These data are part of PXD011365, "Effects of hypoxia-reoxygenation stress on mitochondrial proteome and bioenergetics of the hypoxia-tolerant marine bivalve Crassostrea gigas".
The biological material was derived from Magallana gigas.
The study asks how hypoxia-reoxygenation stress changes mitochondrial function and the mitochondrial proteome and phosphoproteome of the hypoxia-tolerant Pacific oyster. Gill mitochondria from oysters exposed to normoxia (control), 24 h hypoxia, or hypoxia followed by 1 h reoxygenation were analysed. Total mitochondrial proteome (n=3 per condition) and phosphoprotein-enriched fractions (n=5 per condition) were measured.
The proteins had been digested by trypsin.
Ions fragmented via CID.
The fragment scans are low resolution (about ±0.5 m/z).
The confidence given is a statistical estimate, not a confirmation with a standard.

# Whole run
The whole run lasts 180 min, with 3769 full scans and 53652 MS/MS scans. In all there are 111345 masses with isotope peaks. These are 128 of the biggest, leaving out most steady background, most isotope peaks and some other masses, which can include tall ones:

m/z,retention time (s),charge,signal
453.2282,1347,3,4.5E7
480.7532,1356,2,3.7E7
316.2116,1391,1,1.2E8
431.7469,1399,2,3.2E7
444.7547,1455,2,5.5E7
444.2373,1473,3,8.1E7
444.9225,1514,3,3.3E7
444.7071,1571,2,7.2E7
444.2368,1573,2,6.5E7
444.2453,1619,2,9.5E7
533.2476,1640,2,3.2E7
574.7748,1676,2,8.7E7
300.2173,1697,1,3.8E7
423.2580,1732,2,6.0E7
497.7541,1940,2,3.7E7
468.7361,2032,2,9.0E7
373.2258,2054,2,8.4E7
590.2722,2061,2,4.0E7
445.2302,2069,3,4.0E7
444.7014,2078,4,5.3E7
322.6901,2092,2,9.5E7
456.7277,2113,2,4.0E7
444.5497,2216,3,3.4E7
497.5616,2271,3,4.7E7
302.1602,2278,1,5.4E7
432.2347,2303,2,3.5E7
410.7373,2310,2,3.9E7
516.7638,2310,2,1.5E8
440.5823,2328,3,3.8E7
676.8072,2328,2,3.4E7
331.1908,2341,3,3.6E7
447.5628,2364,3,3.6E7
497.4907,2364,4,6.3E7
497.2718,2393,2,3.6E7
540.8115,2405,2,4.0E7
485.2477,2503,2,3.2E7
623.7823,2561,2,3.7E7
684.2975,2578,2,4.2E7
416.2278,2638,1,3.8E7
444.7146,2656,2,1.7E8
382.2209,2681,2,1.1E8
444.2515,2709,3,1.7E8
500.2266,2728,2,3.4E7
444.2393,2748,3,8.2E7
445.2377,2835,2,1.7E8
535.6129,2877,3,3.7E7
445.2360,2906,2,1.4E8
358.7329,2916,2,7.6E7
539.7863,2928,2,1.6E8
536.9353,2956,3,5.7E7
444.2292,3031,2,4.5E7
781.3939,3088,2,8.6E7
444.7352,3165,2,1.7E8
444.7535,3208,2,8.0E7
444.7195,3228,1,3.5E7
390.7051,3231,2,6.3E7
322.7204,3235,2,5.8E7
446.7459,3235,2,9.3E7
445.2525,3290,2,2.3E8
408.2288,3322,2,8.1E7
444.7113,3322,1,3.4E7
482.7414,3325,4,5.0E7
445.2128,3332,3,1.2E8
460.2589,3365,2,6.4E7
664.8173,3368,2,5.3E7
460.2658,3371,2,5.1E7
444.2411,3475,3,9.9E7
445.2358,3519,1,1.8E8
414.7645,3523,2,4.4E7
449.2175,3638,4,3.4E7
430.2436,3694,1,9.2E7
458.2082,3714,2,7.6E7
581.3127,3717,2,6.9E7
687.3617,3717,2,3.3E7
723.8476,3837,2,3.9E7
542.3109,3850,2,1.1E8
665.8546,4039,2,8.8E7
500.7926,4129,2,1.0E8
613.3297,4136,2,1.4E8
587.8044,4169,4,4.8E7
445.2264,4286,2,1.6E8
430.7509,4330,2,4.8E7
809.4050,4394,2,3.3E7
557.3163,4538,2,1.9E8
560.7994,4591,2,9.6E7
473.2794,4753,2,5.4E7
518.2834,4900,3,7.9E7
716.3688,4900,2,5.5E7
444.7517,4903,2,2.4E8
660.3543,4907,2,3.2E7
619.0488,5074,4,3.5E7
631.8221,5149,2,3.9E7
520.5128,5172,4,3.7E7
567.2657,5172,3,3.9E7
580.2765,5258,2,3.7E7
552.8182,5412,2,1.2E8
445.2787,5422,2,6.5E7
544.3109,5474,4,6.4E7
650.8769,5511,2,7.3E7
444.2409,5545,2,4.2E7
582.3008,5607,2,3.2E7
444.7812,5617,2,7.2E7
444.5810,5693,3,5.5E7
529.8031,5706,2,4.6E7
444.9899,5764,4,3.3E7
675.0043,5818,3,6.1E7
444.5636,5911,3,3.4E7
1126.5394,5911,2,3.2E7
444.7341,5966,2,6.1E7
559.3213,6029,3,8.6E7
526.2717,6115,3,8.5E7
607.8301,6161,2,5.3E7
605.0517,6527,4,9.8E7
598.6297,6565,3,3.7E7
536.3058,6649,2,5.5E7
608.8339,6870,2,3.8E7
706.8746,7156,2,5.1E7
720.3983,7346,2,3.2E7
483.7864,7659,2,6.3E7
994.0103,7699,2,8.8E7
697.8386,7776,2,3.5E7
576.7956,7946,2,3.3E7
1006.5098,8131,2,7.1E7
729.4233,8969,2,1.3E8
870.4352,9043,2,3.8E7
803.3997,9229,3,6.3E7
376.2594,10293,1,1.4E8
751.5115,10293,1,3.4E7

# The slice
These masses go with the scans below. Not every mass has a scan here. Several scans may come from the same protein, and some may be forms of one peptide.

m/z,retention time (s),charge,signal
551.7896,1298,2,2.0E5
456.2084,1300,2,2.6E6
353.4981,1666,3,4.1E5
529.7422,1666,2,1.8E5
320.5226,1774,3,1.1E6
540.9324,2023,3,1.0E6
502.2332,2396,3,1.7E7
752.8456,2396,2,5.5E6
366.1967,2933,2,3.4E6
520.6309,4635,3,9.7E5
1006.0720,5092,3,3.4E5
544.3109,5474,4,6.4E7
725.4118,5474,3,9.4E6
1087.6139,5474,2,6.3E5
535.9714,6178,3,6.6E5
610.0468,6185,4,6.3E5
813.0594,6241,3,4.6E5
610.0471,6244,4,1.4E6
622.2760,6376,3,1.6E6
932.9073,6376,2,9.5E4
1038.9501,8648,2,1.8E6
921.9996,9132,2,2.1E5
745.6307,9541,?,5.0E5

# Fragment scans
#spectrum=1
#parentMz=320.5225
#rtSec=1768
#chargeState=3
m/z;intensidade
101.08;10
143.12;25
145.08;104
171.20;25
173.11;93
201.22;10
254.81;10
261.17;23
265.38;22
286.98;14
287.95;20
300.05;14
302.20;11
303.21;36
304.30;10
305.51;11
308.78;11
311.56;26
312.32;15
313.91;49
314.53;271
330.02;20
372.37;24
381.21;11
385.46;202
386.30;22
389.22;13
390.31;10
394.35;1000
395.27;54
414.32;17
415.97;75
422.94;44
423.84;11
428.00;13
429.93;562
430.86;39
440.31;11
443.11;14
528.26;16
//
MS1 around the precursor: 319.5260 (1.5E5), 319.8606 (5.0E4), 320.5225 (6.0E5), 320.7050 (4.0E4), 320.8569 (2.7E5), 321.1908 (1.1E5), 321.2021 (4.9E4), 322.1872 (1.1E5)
ID: TAEEILKR (85%) or anything else (15%)
Ion assignments:
145.08: a2
173.11: b2
265.38: y4++
303.21: y2
314.53: precursor-H2O+++
385.46: y6-H2O++ or y6-NH3++
394.35: y6++
415.97: y3
429.93: y7++

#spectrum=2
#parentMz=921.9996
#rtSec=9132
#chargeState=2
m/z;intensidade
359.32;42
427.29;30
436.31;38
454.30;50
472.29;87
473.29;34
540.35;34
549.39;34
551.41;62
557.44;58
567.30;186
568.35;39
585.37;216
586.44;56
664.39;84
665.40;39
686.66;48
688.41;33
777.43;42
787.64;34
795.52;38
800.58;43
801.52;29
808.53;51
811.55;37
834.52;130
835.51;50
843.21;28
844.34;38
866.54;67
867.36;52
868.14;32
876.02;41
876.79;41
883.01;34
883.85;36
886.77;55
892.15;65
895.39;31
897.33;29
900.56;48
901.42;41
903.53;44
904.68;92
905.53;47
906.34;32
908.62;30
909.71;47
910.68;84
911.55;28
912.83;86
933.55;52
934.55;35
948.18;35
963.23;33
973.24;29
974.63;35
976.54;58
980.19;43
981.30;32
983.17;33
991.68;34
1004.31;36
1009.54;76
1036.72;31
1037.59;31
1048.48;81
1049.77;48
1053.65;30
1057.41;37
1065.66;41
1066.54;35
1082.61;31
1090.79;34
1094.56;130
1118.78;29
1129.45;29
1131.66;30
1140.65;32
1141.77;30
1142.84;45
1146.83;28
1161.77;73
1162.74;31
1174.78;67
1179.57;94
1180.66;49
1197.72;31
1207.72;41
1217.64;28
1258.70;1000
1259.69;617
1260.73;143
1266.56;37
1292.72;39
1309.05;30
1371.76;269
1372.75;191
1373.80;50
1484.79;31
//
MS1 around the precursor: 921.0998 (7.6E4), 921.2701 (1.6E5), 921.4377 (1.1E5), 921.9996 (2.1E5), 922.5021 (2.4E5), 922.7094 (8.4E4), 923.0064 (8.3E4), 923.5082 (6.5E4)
ID: TGEAILPLDVGILDNFR (99%)
Protein: T-complex protein 1 subunit zeta (CGI_10004395, K1PXN5, Magallana gigas)
Ion assignments:
359.32: b4
436.31: y3
454.30: b5-H2O
472.29: b5
473.29: b5 isotope
551.41: y4
557.44: a6
567.30: b6-H2O
568.35: b6-H2O isotope
585.37: b6
586.44: b6 isotope
664.39: y5 or b7-H2O
795.52: b8
834.52: y7
835.51: y7 isotope
910.68: b9
911.55: b9 isotope
912.83: precursor-H2O++
933.55: y8
934.55: y8 isotope
991.68: b10-H2O
1009.54: b10
1048.48: y9
1179.57: b12
1180.66: b12 isotope
1258.70: y11
1259.69: y11 isotope
1292.72: b13
1371.76: y12
1372.75: y12 isotope

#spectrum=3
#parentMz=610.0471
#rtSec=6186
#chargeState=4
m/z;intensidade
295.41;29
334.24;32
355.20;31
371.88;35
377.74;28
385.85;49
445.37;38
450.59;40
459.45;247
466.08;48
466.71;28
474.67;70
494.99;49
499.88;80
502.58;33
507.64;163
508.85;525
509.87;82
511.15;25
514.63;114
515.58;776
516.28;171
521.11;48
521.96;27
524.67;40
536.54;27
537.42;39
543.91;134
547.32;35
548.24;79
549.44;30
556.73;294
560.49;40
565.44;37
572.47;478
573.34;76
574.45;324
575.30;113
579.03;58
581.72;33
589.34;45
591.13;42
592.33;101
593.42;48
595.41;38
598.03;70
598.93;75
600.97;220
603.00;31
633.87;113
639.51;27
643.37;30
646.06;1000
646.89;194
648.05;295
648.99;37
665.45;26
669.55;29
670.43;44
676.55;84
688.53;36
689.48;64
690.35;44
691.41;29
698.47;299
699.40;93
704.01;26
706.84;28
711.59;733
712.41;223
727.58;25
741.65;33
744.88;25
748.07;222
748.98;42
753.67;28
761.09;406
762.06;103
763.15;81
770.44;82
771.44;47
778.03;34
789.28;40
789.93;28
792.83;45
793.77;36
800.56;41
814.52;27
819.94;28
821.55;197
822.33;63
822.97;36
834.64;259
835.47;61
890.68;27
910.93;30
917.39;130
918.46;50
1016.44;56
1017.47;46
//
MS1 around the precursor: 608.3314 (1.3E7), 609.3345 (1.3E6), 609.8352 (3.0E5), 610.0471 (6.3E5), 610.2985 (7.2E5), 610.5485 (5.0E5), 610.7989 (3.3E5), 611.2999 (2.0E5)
ID: LHGDSPYFVMFGPD(+14.02)IC(+57.02)GPGTKK (85%) or anything else (15%)
Protein: Calreticulin (A0A8W8KPL5, Magallana gigas)
Ion assignments:
459.45: b8++
507.64: y14+++
508.85: b9++
543.91: y10++
556.73: y15+++
572.47: y11++
574.45: b10++
646.06: y12++
648.05: b11++
676.55: b12++
711.59: y13++
761.09: y14++
770.44: b7
771.44: b7 isotope
834.64: y15++
917.39: b8
918.46: b8 isotope
1016.44: b9
1017.47: b9 isotope

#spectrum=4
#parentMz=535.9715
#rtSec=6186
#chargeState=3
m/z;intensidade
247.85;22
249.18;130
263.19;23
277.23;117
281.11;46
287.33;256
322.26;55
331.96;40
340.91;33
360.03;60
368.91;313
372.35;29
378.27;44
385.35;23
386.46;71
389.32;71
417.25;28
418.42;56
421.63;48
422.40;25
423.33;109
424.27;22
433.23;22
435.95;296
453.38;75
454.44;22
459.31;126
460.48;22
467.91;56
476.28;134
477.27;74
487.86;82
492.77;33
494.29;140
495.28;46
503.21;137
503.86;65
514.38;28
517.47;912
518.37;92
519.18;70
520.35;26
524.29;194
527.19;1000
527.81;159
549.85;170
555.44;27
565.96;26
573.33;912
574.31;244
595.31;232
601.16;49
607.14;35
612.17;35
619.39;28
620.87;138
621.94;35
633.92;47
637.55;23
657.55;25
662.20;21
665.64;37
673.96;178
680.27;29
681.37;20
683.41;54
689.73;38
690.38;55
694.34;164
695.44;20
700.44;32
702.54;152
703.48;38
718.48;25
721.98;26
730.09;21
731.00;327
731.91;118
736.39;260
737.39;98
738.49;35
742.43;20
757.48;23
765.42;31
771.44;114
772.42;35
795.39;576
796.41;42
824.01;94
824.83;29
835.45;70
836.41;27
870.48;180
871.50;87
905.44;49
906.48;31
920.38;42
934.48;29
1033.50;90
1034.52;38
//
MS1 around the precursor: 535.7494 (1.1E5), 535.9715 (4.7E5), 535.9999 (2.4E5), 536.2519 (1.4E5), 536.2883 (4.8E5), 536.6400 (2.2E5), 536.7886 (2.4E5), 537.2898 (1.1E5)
ID: VKFPDIAVYPSLTR (99%)
Protein: Plancitoxin-1 (A0A8W8LCQ8, Magallana gigas)
Ion assignments:
287.33: y5++
368.91: y6++
389.32: y3
435.95: b8++
459.31: y4-NH3
460.48: y4-NH3 isotope
476.28: y4
503.21: y13+++
517.47: b9++
573.33: y5
574.31: y5 isotope
700.44: b6
736.39: y6
737.39: y6 isotope
771.44: b7
772.42: b7 isotope
835.45: y7
836.41: y7 isotope
870.48: b8
871.50: b8 isotope
1033.50: b9
1034.52: b9 isotope

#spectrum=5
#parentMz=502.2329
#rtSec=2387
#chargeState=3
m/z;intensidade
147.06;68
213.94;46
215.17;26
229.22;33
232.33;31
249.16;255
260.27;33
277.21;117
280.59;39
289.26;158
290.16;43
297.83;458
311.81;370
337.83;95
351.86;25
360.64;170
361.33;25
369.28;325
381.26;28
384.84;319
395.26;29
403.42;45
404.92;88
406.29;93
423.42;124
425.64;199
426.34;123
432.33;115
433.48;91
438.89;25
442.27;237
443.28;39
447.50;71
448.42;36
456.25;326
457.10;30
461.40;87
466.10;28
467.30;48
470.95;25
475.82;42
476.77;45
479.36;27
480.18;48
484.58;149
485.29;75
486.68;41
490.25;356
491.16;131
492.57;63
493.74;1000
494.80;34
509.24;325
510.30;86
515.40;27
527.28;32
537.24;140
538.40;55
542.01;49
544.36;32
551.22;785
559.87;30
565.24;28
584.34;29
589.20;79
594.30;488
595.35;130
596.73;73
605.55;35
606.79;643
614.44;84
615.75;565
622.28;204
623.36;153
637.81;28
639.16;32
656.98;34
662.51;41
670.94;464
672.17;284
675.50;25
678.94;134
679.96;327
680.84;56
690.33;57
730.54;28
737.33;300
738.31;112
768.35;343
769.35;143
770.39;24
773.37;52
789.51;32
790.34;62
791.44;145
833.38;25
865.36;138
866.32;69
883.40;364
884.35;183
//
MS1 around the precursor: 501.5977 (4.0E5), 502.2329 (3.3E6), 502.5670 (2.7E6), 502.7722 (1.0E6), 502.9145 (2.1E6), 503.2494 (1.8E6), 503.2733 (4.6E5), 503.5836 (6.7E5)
ID: HEQNIDC(+71.04)GGGYIK (90%)
Protein: Calreticulin (A0A8W8KPL5, Magallana gigas)
Ion assignments:
147.06: y1
249.16: b2-H2O
260.27: y2
297.83: y6++
311.81: b5++
360.64: b6-NH3++ or b6-H2O++
369.28: b6++
384.84: y7++
442.27: y8++
456.25: b7++
480.18: y4
484.58: b8++
509.24: b4
510.30: b4 isotope
537.24: y5
538.40: y5 isotope
594.30: y6
595.35: y6 isotope
614.44: b11-H2O++
622.28: b5
670.94: b12-H2O++
679.96: b12++
737.33: b6
738.31: b6 isotope
768.35: y7
769.35: y7 isotope
865.36: y8-H2O
883.40: y8
884.35: y8 isotope

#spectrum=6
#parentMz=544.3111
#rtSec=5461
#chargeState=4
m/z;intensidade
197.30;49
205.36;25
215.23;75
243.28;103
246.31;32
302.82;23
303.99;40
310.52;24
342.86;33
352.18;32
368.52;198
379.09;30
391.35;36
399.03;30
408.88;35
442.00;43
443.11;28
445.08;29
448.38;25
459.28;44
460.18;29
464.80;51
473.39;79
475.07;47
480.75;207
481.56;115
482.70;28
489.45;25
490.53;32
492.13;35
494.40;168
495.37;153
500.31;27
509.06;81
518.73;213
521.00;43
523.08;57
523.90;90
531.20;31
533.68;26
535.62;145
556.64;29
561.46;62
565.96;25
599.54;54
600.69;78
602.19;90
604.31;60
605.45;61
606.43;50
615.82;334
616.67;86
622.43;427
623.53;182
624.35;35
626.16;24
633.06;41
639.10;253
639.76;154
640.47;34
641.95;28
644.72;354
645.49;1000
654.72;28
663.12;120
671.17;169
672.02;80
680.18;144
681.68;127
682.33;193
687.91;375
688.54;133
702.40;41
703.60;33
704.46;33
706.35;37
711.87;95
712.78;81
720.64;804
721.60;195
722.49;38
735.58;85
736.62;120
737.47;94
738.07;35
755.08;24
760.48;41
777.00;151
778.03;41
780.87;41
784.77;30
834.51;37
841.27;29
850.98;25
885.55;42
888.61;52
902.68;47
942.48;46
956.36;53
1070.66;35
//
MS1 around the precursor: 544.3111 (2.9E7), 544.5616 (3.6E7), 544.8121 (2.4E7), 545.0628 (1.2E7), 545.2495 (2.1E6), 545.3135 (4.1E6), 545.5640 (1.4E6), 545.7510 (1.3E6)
ID: LEKPFSNEGKPLVIQFTVK (99%)
Protein: Calreticulin (A0A8W8KPL5, Magallana gigas)
Ion assignments:
215.23: a2
243.28: b2
246.31: y2
368.52: y6++
480.75: b13+++
494.40: y4
518.73: b14+++
602.19: y16+++
615.82: y11++
622.43: y5
623.53: y5 isotope
644.72: y17+++
671.17: b12++ or y12-H2O++
680.18: y12++
687.91: y18+++
702.40: b6
720.64: b13++
735.58: y6
777.00: b14++
834.51: y7

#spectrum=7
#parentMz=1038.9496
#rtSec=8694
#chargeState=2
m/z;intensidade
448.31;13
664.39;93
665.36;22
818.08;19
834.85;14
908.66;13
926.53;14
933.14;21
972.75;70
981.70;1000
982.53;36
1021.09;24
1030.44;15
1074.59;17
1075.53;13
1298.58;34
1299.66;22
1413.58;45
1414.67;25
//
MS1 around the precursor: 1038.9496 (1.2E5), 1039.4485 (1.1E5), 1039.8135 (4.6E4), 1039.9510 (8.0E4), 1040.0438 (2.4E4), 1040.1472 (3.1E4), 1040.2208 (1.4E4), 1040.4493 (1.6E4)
ID: DPTEFFREEFDSESWR (90%)
Protein: Calreticulin (A0A8W8KPL5, Magallana gigas)
Ion assignments:
448.31: y3
664.39: y5
665.36: y5 isotope
926.53: y7
933.14: y14++
972.75: y15-H2O++
981.70: y15++
1298.58: b10
1299.66: b10 isotope
1413.58: b11
1414.67: b11 isotope

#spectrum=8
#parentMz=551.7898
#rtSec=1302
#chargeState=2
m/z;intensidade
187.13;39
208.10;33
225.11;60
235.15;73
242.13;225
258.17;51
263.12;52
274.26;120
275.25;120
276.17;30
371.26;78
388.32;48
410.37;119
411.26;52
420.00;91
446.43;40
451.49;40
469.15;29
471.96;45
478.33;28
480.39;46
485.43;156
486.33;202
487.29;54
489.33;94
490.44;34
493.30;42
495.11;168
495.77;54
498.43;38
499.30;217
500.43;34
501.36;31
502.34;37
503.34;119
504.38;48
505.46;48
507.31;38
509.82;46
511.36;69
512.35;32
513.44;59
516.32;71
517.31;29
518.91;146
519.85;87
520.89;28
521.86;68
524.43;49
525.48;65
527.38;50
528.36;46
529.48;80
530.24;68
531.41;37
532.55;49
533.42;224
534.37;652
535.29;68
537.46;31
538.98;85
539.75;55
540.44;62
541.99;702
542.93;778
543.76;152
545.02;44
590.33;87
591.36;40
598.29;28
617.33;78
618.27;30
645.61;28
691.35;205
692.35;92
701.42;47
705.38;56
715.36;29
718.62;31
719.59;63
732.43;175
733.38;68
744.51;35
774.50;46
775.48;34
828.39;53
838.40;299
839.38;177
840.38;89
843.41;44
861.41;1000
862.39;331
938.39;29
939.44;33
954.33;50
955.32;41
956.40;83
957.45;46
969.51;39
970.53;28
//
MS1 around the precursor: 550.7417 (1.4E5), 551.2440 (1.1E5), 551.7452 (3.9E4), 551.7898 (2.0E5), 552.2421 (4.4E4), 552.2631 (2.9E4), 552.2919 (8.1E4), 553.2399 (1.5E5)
ID: LQEDQTIQK (99%)
Protein: Glutamate receptor 1 (A0A8W8J3N2, Magallana gigas)
Ion assignments:
225.11: b2-NH3
242.13: b2
258.17: y2-NH3
275.25: y2
388.32: y3
486.33: b4
487.29: b4 isotope
489.33: y4
490.44: y4 isotope
542.93: precursor-H2O++
617.33: y5
618.27: y5 isotope
732.43: y6
733.38: y6 isotope
828.39: b7
843.41: y7-H2O
861.41: y7
862.39: y7 isotope
939.44: b8-NH3
956.40: b8
957.45: b8 isotope

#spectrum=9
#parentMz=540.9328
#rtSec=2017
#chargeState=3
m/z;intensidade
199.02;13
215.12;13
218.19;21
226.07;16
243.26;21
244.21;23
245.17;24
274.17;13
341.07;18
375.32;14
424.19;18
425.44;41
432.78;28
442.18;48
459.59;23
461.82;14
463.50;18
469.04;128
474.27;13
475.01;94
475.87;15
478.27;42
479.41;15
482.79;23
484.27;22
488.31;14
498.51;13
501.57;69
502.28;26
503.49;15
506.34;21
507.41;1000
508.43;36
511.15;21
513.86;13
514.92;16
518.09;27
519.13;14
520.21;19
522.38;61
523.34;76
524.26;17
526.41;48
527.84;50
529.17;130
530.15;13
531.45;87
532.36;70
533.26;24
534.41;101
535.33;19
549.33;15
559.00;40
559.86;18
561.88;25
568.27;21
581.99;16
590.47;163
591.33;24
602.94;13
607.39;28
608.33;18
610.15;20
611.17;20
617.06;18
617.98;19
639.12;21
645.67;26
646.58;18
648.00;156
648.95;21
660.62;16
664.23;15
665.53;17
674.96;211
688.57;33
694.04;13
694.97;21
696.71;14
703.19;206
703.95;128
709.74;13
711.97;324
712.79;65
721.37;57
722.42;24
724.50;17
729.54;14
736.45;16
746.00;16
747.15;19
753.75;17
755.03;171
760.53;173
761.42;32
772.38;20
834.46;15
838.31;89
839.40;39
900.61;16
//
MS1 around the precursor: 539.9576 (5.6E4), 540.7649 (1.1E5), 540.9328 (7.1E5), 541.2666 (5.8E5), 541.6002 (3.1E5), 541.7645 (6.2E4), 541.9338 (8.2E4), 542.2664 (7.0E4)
ID: TPQDSQDKNEFIAK (99%)
Protein: Plancitoxin-1 (A0A8W8LCQ8, Magallana gigas)
Ion assignments:
218.19: y2
442.18: b4
469.04: y12-H2O+++
475.01: y12+++
478.27: y4
479.41: y4 isotope
482.79: y8++
507.41: y13+++ or b9++
511.15: b5-H2O
529.17: b5
530.15: b5 isotope
590.47: y10++
607.39: y5
648.00: y11++
711.97: y12++
721.37: y6
722.42: y6 isotope
760.53: y13++
772.38: b7

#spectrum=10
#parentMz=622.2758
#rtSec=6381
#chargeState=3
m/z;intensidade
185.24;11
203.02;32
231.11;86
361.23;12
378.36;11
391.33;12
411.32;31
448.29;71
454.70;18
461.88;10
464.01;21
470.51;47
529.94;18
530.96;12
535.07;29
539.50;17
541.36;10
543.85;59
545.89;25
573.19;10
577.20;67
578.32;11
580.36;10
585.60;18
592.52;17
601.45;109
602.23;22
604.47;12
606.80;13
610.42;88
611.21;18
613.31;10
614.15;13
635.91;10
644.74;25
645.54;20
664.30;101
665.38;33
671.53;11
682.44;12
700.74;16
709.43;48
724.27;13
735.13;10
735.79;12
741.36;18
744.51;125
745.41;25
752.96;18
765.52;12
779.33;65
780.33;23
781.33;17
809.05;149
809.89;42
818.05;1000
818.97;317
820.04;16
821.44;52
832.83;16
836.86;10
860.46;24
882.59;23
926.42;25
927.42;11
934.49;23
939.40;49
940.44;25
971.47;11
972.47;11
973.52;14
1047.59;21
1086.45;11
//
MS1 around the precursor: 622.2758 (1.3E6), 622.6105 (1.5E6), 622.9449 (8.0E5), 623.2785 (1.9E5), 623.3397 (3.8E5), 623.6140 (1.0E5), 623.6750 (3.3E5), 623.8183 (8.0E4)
Compared with scan 7, the neutral mass is about 212.08 Da lighter. The peaks in common include scan 7's y3, y5 and y7.
ID: TEFFREEFDSESWR (99%)
Protein: Calreticulin (A0A8W8KPL5, Magallana gigas)
Ion assignments:
203.02: a2
231.11: b2
448.29: y3
470.51: b7++
543.85: b8++
577.20: y4
578.32: y4 isotope
601.45: b9++
644.74: b10++
664.30: y5
665.38: y5 isotope
709.43: b11++
744.51: y11++
779.33: y6
780.33: y6 isotope
809.05: y12-H2O++
818.05: y12++
882.59: y13++
926.42: y7
927.42: y7 isotope
939.40: b7
940.44: b7 isotope

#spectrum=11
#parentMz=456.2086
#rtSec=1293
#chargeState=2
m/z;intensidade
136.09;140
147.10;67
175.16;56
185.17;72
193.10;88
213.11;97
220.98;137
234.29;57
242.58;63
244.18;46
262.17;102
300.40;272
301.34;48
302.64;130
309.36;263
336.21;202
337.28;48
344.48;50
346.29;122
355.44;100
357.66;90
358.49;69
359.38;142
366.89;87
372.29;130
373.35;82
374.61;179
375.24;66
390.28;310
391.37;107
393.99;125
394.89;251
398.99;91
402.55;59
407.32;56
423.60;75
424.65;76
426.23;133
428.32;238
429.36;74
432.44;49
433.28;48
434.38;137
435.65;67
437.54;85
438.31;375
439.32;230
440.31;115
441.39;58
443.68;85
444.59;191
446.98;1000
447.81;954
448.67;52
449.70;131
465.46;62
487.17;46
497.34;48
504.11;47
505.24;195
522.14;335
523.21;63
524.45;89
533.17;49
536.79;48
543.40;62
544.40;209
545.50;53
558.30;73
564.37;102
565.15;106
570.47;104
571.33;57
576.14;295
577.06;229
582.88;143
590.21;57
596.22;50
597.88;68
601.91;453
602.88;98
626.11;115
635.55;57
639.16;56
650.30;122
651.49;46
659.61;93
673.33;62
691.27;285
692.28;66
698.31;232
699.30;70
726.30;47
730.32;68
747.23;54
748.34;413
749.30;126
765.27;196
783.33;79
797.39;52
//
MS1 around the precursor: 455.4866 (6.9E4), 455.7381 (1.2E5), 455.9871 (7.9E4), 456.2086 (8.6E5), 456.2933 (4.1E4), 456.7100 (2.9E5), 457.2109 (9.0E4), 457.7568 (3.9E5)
ID: YGDADKDK (99%)
Protein: Calreticulin (A0A8W8KPL5, Magallana gigas)
Ion assignments:
147.10: y1
193.10: a2
220.98: b2
262.17: y2
336.21: b3
346.29: y6++
390.28: y3
391.37: y3 isotope
446.98: precursor-H2O++
487.17: y4-H2O
504.11: b5-H2O
505.24: y4
522.14: b5
523.21: b5 isotope
558.30: y5-H2O
576.14: y5
650.30: b6
651.49: b6 isotope
673.33: y6-H2O
691.27: y6
692.28: y6 isotope
730.32: y7-H2O
747.23: b7-H2O
748.34: y7
749.30: y7 isotope
765.27: b7

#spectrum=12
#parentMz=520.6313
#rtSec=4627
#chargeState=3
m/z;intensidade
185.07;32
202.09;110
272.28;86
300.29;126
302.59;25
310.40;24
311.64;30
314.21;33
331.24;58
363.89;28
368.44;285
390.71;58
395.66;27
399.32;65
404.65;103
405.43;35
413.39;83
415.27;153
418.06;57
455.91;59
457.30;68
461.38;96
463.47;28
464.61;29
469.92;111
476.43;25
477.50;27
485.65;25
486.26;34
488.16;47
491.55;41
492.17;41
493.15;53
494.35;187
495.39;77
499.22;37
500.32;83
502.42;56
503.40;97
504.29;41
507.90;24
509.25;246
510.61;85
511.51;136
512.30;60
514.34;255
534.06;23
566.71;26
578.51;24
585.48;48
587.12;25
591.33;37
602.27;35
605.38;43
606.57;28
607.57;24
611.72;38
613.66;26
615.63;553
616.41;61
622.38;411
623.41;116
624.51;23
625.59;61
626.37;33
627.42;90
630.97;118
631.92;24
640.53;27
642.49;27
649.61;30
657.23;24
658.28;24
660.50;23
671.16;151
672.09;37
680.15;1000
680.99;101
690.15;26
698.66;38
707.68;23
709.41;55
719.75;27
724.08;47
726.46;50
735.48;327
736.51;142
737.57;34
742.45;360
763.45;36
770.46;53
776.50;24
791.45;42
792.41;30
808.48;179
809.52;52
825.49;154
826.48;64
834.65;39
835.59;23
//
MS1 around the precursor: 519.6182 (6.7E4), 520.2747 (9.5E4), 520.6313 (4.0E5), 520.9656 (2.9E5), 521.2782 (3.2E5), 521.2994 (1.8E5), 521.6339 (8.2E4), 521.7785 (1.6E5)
Against scan 6, this peptide measures about 614.34 Da lighter. The peaks in common include scan 6's y4, y5, y6, y6++, y11++ and y12++. Moved by the same mass, divided by the ion's charge: that scan's b13++ to 413.39 (b8++ here), b14++ to 469.92 (b9++ here).
ID: SNEGKPLVIQFTVK (99%)
Protein: Calreticulin (A0A8W8KPL5, Magallana gigas)
Ion assignments:
202.09: b2
331.24: b3
368.44: y6++
413.39: b8++
469.92: b9++
494.35: y4
495.39: y4 isotope
615.63: y11++
622.38: y5
623.41: y5 isotope
671.16: y12-H2O++
680.15: y12++
726.46: b7
735.48: y6
736.51: y6 isotope
808.48: b8-NH3
809.52: b8-NH3 isotope
825.49: b8
826.48: b8 isotope

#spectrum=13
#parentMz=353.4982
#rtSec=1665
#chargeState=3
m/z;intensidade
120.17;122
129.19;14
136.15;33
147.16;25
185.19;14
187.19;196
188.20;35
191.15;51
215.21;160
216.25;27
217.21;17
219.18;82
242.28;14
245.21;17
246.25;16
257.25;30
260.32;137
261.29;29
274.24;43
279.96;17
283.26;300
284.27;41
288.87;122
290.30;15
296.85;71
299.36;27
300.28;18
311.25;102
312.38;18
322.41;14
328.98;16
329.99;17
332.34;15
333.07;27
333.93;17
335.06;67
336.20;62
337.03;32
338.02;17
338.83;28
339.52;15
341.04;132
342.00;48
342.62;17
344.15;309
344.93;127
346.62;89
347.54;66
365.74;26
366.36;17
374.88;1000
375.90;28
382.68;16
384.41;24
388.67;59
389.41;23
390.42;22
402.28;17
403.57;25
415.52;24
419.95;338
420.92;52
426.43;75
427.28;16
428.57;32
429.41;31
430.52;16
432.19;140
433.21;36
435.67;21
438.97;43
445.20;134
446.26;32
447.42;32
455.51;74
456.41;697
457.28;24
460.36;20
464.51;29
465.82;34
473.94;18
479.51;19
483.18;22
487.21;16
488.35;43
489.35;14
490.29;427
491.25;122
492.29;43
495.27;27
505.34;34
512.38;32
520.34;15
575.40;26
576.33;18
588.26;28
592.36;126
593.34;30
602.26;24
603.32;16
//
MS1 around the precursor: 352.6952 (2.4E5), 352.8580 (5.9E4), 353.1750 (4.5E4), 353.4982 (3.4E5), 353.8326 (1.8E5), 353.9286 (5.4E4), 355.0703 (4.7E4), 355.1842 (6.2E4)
Relative to scan 11, the neutral mass is about 147.07 Da heavier. The peaks in common include that scan's y1, y4 and y6++. Moved by the same mass: scan 11's b3 to 483.18 (b4 here).
ID: FYGDADKDK (98%)
Protein: Calreticulin (A0A8W8KPL5, Magallana gigas)
Ion assignments:
120.17: imm(F)
136.15: imm(Y)
147.16: y1
283.26: a2
288.87: y5++
311.25: b2
346.62: y6++
374.88: y7++
456.41: y8++
483.18: b4
505.34: y4

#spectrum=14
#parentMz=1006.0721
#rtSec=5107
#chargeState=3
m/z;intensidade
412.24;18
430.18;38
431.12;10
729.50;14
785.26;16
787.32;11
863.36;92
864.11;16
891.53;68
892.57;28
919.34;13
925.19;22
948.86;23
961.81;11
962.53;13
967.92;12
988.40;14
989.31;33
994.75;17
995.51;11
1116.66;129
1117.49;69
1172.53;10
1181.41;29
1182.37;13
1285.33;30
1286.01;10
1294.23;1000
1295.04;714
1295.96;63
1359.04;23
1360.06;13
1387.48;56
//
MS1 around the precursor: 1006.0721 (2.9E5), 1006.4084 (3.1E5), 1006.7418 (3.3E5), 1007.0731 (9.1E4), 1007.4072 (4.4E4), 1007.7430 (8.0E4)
ID: none found

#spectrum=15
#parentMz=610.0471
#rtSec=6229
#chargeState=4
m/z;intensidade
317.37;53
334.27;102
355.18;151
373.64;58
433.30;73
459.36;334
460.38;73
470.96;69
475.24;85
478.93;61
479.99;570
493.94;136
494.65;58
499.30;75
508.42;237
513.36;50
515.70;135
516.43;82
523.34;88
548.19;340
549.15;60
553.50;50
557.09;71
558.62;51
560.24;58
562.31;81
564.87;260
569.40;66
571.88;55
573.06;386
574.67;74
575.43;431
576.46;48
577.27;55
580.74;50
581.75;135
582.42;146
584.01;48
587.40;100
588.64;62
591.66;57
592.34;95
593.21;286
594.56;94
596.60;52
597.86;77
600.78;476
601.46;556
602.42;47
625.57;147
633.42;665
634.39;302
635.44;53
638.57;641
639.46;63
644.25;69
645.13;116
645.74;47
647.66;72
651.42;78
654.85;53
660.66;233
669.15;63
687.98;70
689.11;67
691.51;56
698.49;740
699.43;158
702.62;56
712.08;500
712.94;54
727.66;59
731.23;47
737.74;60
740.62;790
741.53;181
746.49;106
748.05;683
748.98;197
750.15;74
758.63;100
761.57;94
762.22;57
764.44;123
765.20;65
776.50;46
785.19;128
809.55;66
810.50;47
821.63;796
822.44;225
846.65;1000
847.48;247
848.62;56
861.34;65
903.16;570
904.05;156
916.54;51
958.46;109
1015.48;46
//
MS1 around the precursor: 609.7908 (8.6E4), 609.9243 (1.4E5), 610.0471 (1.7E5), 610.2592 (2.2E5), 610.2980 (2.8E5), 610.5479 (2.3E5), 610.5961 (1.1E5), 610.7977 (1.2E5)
ID: KLHGDSPYFVMFGPDIC(+71.04)GPGTK (90%)
Protein: Calreticulin (A0A8W8KPL5, Magallana gigas)
Ion assignments:
459.36: y5
460.38: y5 isotope
475.24: b12+++
479.99: y9++
508.42: y10++
523.34: b9++ or a5
564.87: b15+++
581.75: y11++
633.42: y6
634.39: y6 isotope
638.57: b11++ or b6
660.66: b17+++
712.08: b12++
740.62: b13++
746.49: y7
846.65: b15++
903.16: b16++
958.46: y9
1015.48: y10

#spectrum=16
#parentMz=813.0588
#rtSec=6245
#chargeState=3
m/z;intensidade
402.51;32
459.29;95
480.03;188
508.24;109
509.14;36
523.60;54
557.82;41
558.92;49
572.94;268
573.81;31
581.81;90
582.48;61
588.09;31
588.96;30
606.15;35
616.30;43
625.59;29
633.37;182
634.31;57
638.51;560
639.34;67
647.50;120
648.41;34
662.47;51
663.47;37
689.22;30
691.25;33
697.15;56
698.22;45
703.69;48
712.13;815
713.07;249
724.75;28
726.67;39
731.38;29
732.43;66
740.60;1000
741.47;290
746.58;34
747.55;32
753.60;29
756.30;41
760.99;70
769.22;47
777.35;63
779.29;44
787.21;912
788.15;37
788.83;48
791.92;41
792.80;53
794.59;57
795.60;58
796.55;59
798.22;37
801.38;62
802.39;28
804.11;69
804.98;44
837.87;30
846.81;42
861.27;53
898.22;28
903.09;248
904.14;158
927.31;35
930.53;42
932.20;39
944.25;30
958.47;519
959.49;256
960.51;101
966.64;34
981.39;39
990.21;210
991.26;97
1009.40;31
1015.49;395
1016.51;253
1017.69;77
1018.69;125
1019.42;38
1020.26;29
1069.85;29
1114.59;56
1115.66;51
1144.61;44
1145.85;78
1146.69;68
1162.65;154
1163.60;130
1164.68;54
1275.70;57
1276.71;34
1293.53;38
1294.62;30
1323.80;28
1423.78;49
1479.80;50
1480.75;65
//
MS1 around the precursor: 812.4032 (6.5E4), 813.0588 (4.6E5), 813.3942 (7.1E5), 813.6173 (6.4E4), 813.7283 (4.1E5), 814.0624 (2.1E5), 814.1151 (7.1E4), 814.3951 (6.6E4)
The same neutral mass as scan 15, at another charge and at about the same time. The peaks in common include that scan's b16++, y5, y6, y9, y9++, y10, y10++ and y11++.
ID: KLHGDSPYFVMFGPDIC(+71.04)GPGTK (90%)
Protein: Calreticulin (A0A8W8KPL5, Magallana gigas)
Ion assignments:
459.29: y5
480.03: y9++
508.24: y10++
572.94: b10++ or y11-H2O++
581.81: y11++
616.30: y6-NH3
633.37: y6
634.31: y6 isotope
638.51: b11++ or b6
647.50: y12++
712.13: b12++
740.60: b13++
903.09: b16++
958.47: y9
959.49: y9 isotope
990.21: b17++
1015.49: y10
1016.51: y10 isotope
1018.69: b18++
1144.61: b10
1162.65: y11
1163.60: y11 isotope
1275.70: b11
1276.71: b11 isotope
1479.80: b13

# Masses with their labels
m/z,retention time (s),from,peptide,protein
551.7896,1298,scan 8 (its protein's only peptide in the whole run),LQEDQTIQK,Glutamate receptor 1 (A0A8W8J3N2) (rests on one peptide)
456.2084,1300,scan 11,YGDADKDK,Calreticulin (A0A8W8KPL5)
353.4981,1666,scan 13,FYGDADKDK,Calreticulin (A0A8W8KPL5)
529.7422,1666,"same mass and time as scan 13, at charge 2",FYGDADKDK,Calreticulin (A0A8W8KPL5)
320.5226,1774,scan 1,TAEEILKR,-
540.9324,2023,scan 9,TPQDSQDKNEFIAK,Plancitoxin-1 (A0A8W8LCQ8)
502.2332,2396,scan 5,HEQNIDC(+71.04)GGGYIK,Calreticulin (A0A8W8KPL5)
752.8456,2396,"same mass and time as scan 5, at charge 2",HEQNIDC(+71.04)GGGYIK,Calreticulin (A0A8W8KPL5)
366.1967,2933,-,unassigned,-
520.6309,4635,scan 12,SNEGKPLVIQFTVK,Calreticulin (A0A8W8KPL5)
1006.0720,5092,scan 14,unassigned,-
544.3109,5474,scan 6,LEKPFSNEGKPLVIQFTVK,Calreticulin (A0A8W8KPL5)
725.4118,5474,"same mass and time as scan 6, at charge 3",LEKPFSNEGKPLVIQFTVK,Calreticulin (A0A8W8KPL5)
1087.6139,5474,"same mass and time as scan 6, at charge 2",LEKPFSNEGKPLVIQFTVK,Calreticulin (A0A8W8KPL5)
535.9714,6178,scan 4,VKFPDIAVYPSLTR,Plancitoxin-1 (A0A8W8LCQ8)
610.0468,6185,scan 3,LHGDSPYFVMFGPD(+14.02)IC(+57.02)GPGTKK,Calreticulin (A0A8W8KPL5)
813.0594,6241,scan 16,KLHGDSPYFVMFGPDIC(+71.04)GPGTK,Calreticulin (A0A8W8KPL5)
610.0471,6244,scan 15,KLHGDSPYFVMFGPDIC(+71.04)GPGTK,Calreticulin (A0A8W8KPL5)
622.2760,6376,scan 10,TEFFREEFDSESWR,Calreticulin (A0A8W8KPL5)
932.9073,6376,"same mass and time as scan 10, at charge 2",TEFFREEFDSESWR,Calreticulin (A0A8W8KPL5)
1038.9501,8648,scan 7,DPTEFFREEFDSESWR,Calreticulin (A0A8W8KPL5)
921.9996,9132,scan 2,TGEAILPLDVGILDNFR,T-complex protein 1 subunit zeta (K1PXN5)
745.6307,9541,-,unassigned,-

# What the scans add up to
- Scans 3, 5, 6, 7, 10, 11, 12, 13, 15 and 16: 9 peptides of Calreticulin (A0A8W8KPL5, Magallana gigas). These scans cover residues 45-60, 83-91, 108-139 and 149-171 of its 442 residues.
- Scans 4 and 9: 2 peptides of Plancitoxin-1 (A0A8W8LCQ8, Magallana gigas). These scans cover residues 47-60 and 278-291 of its 346 residues.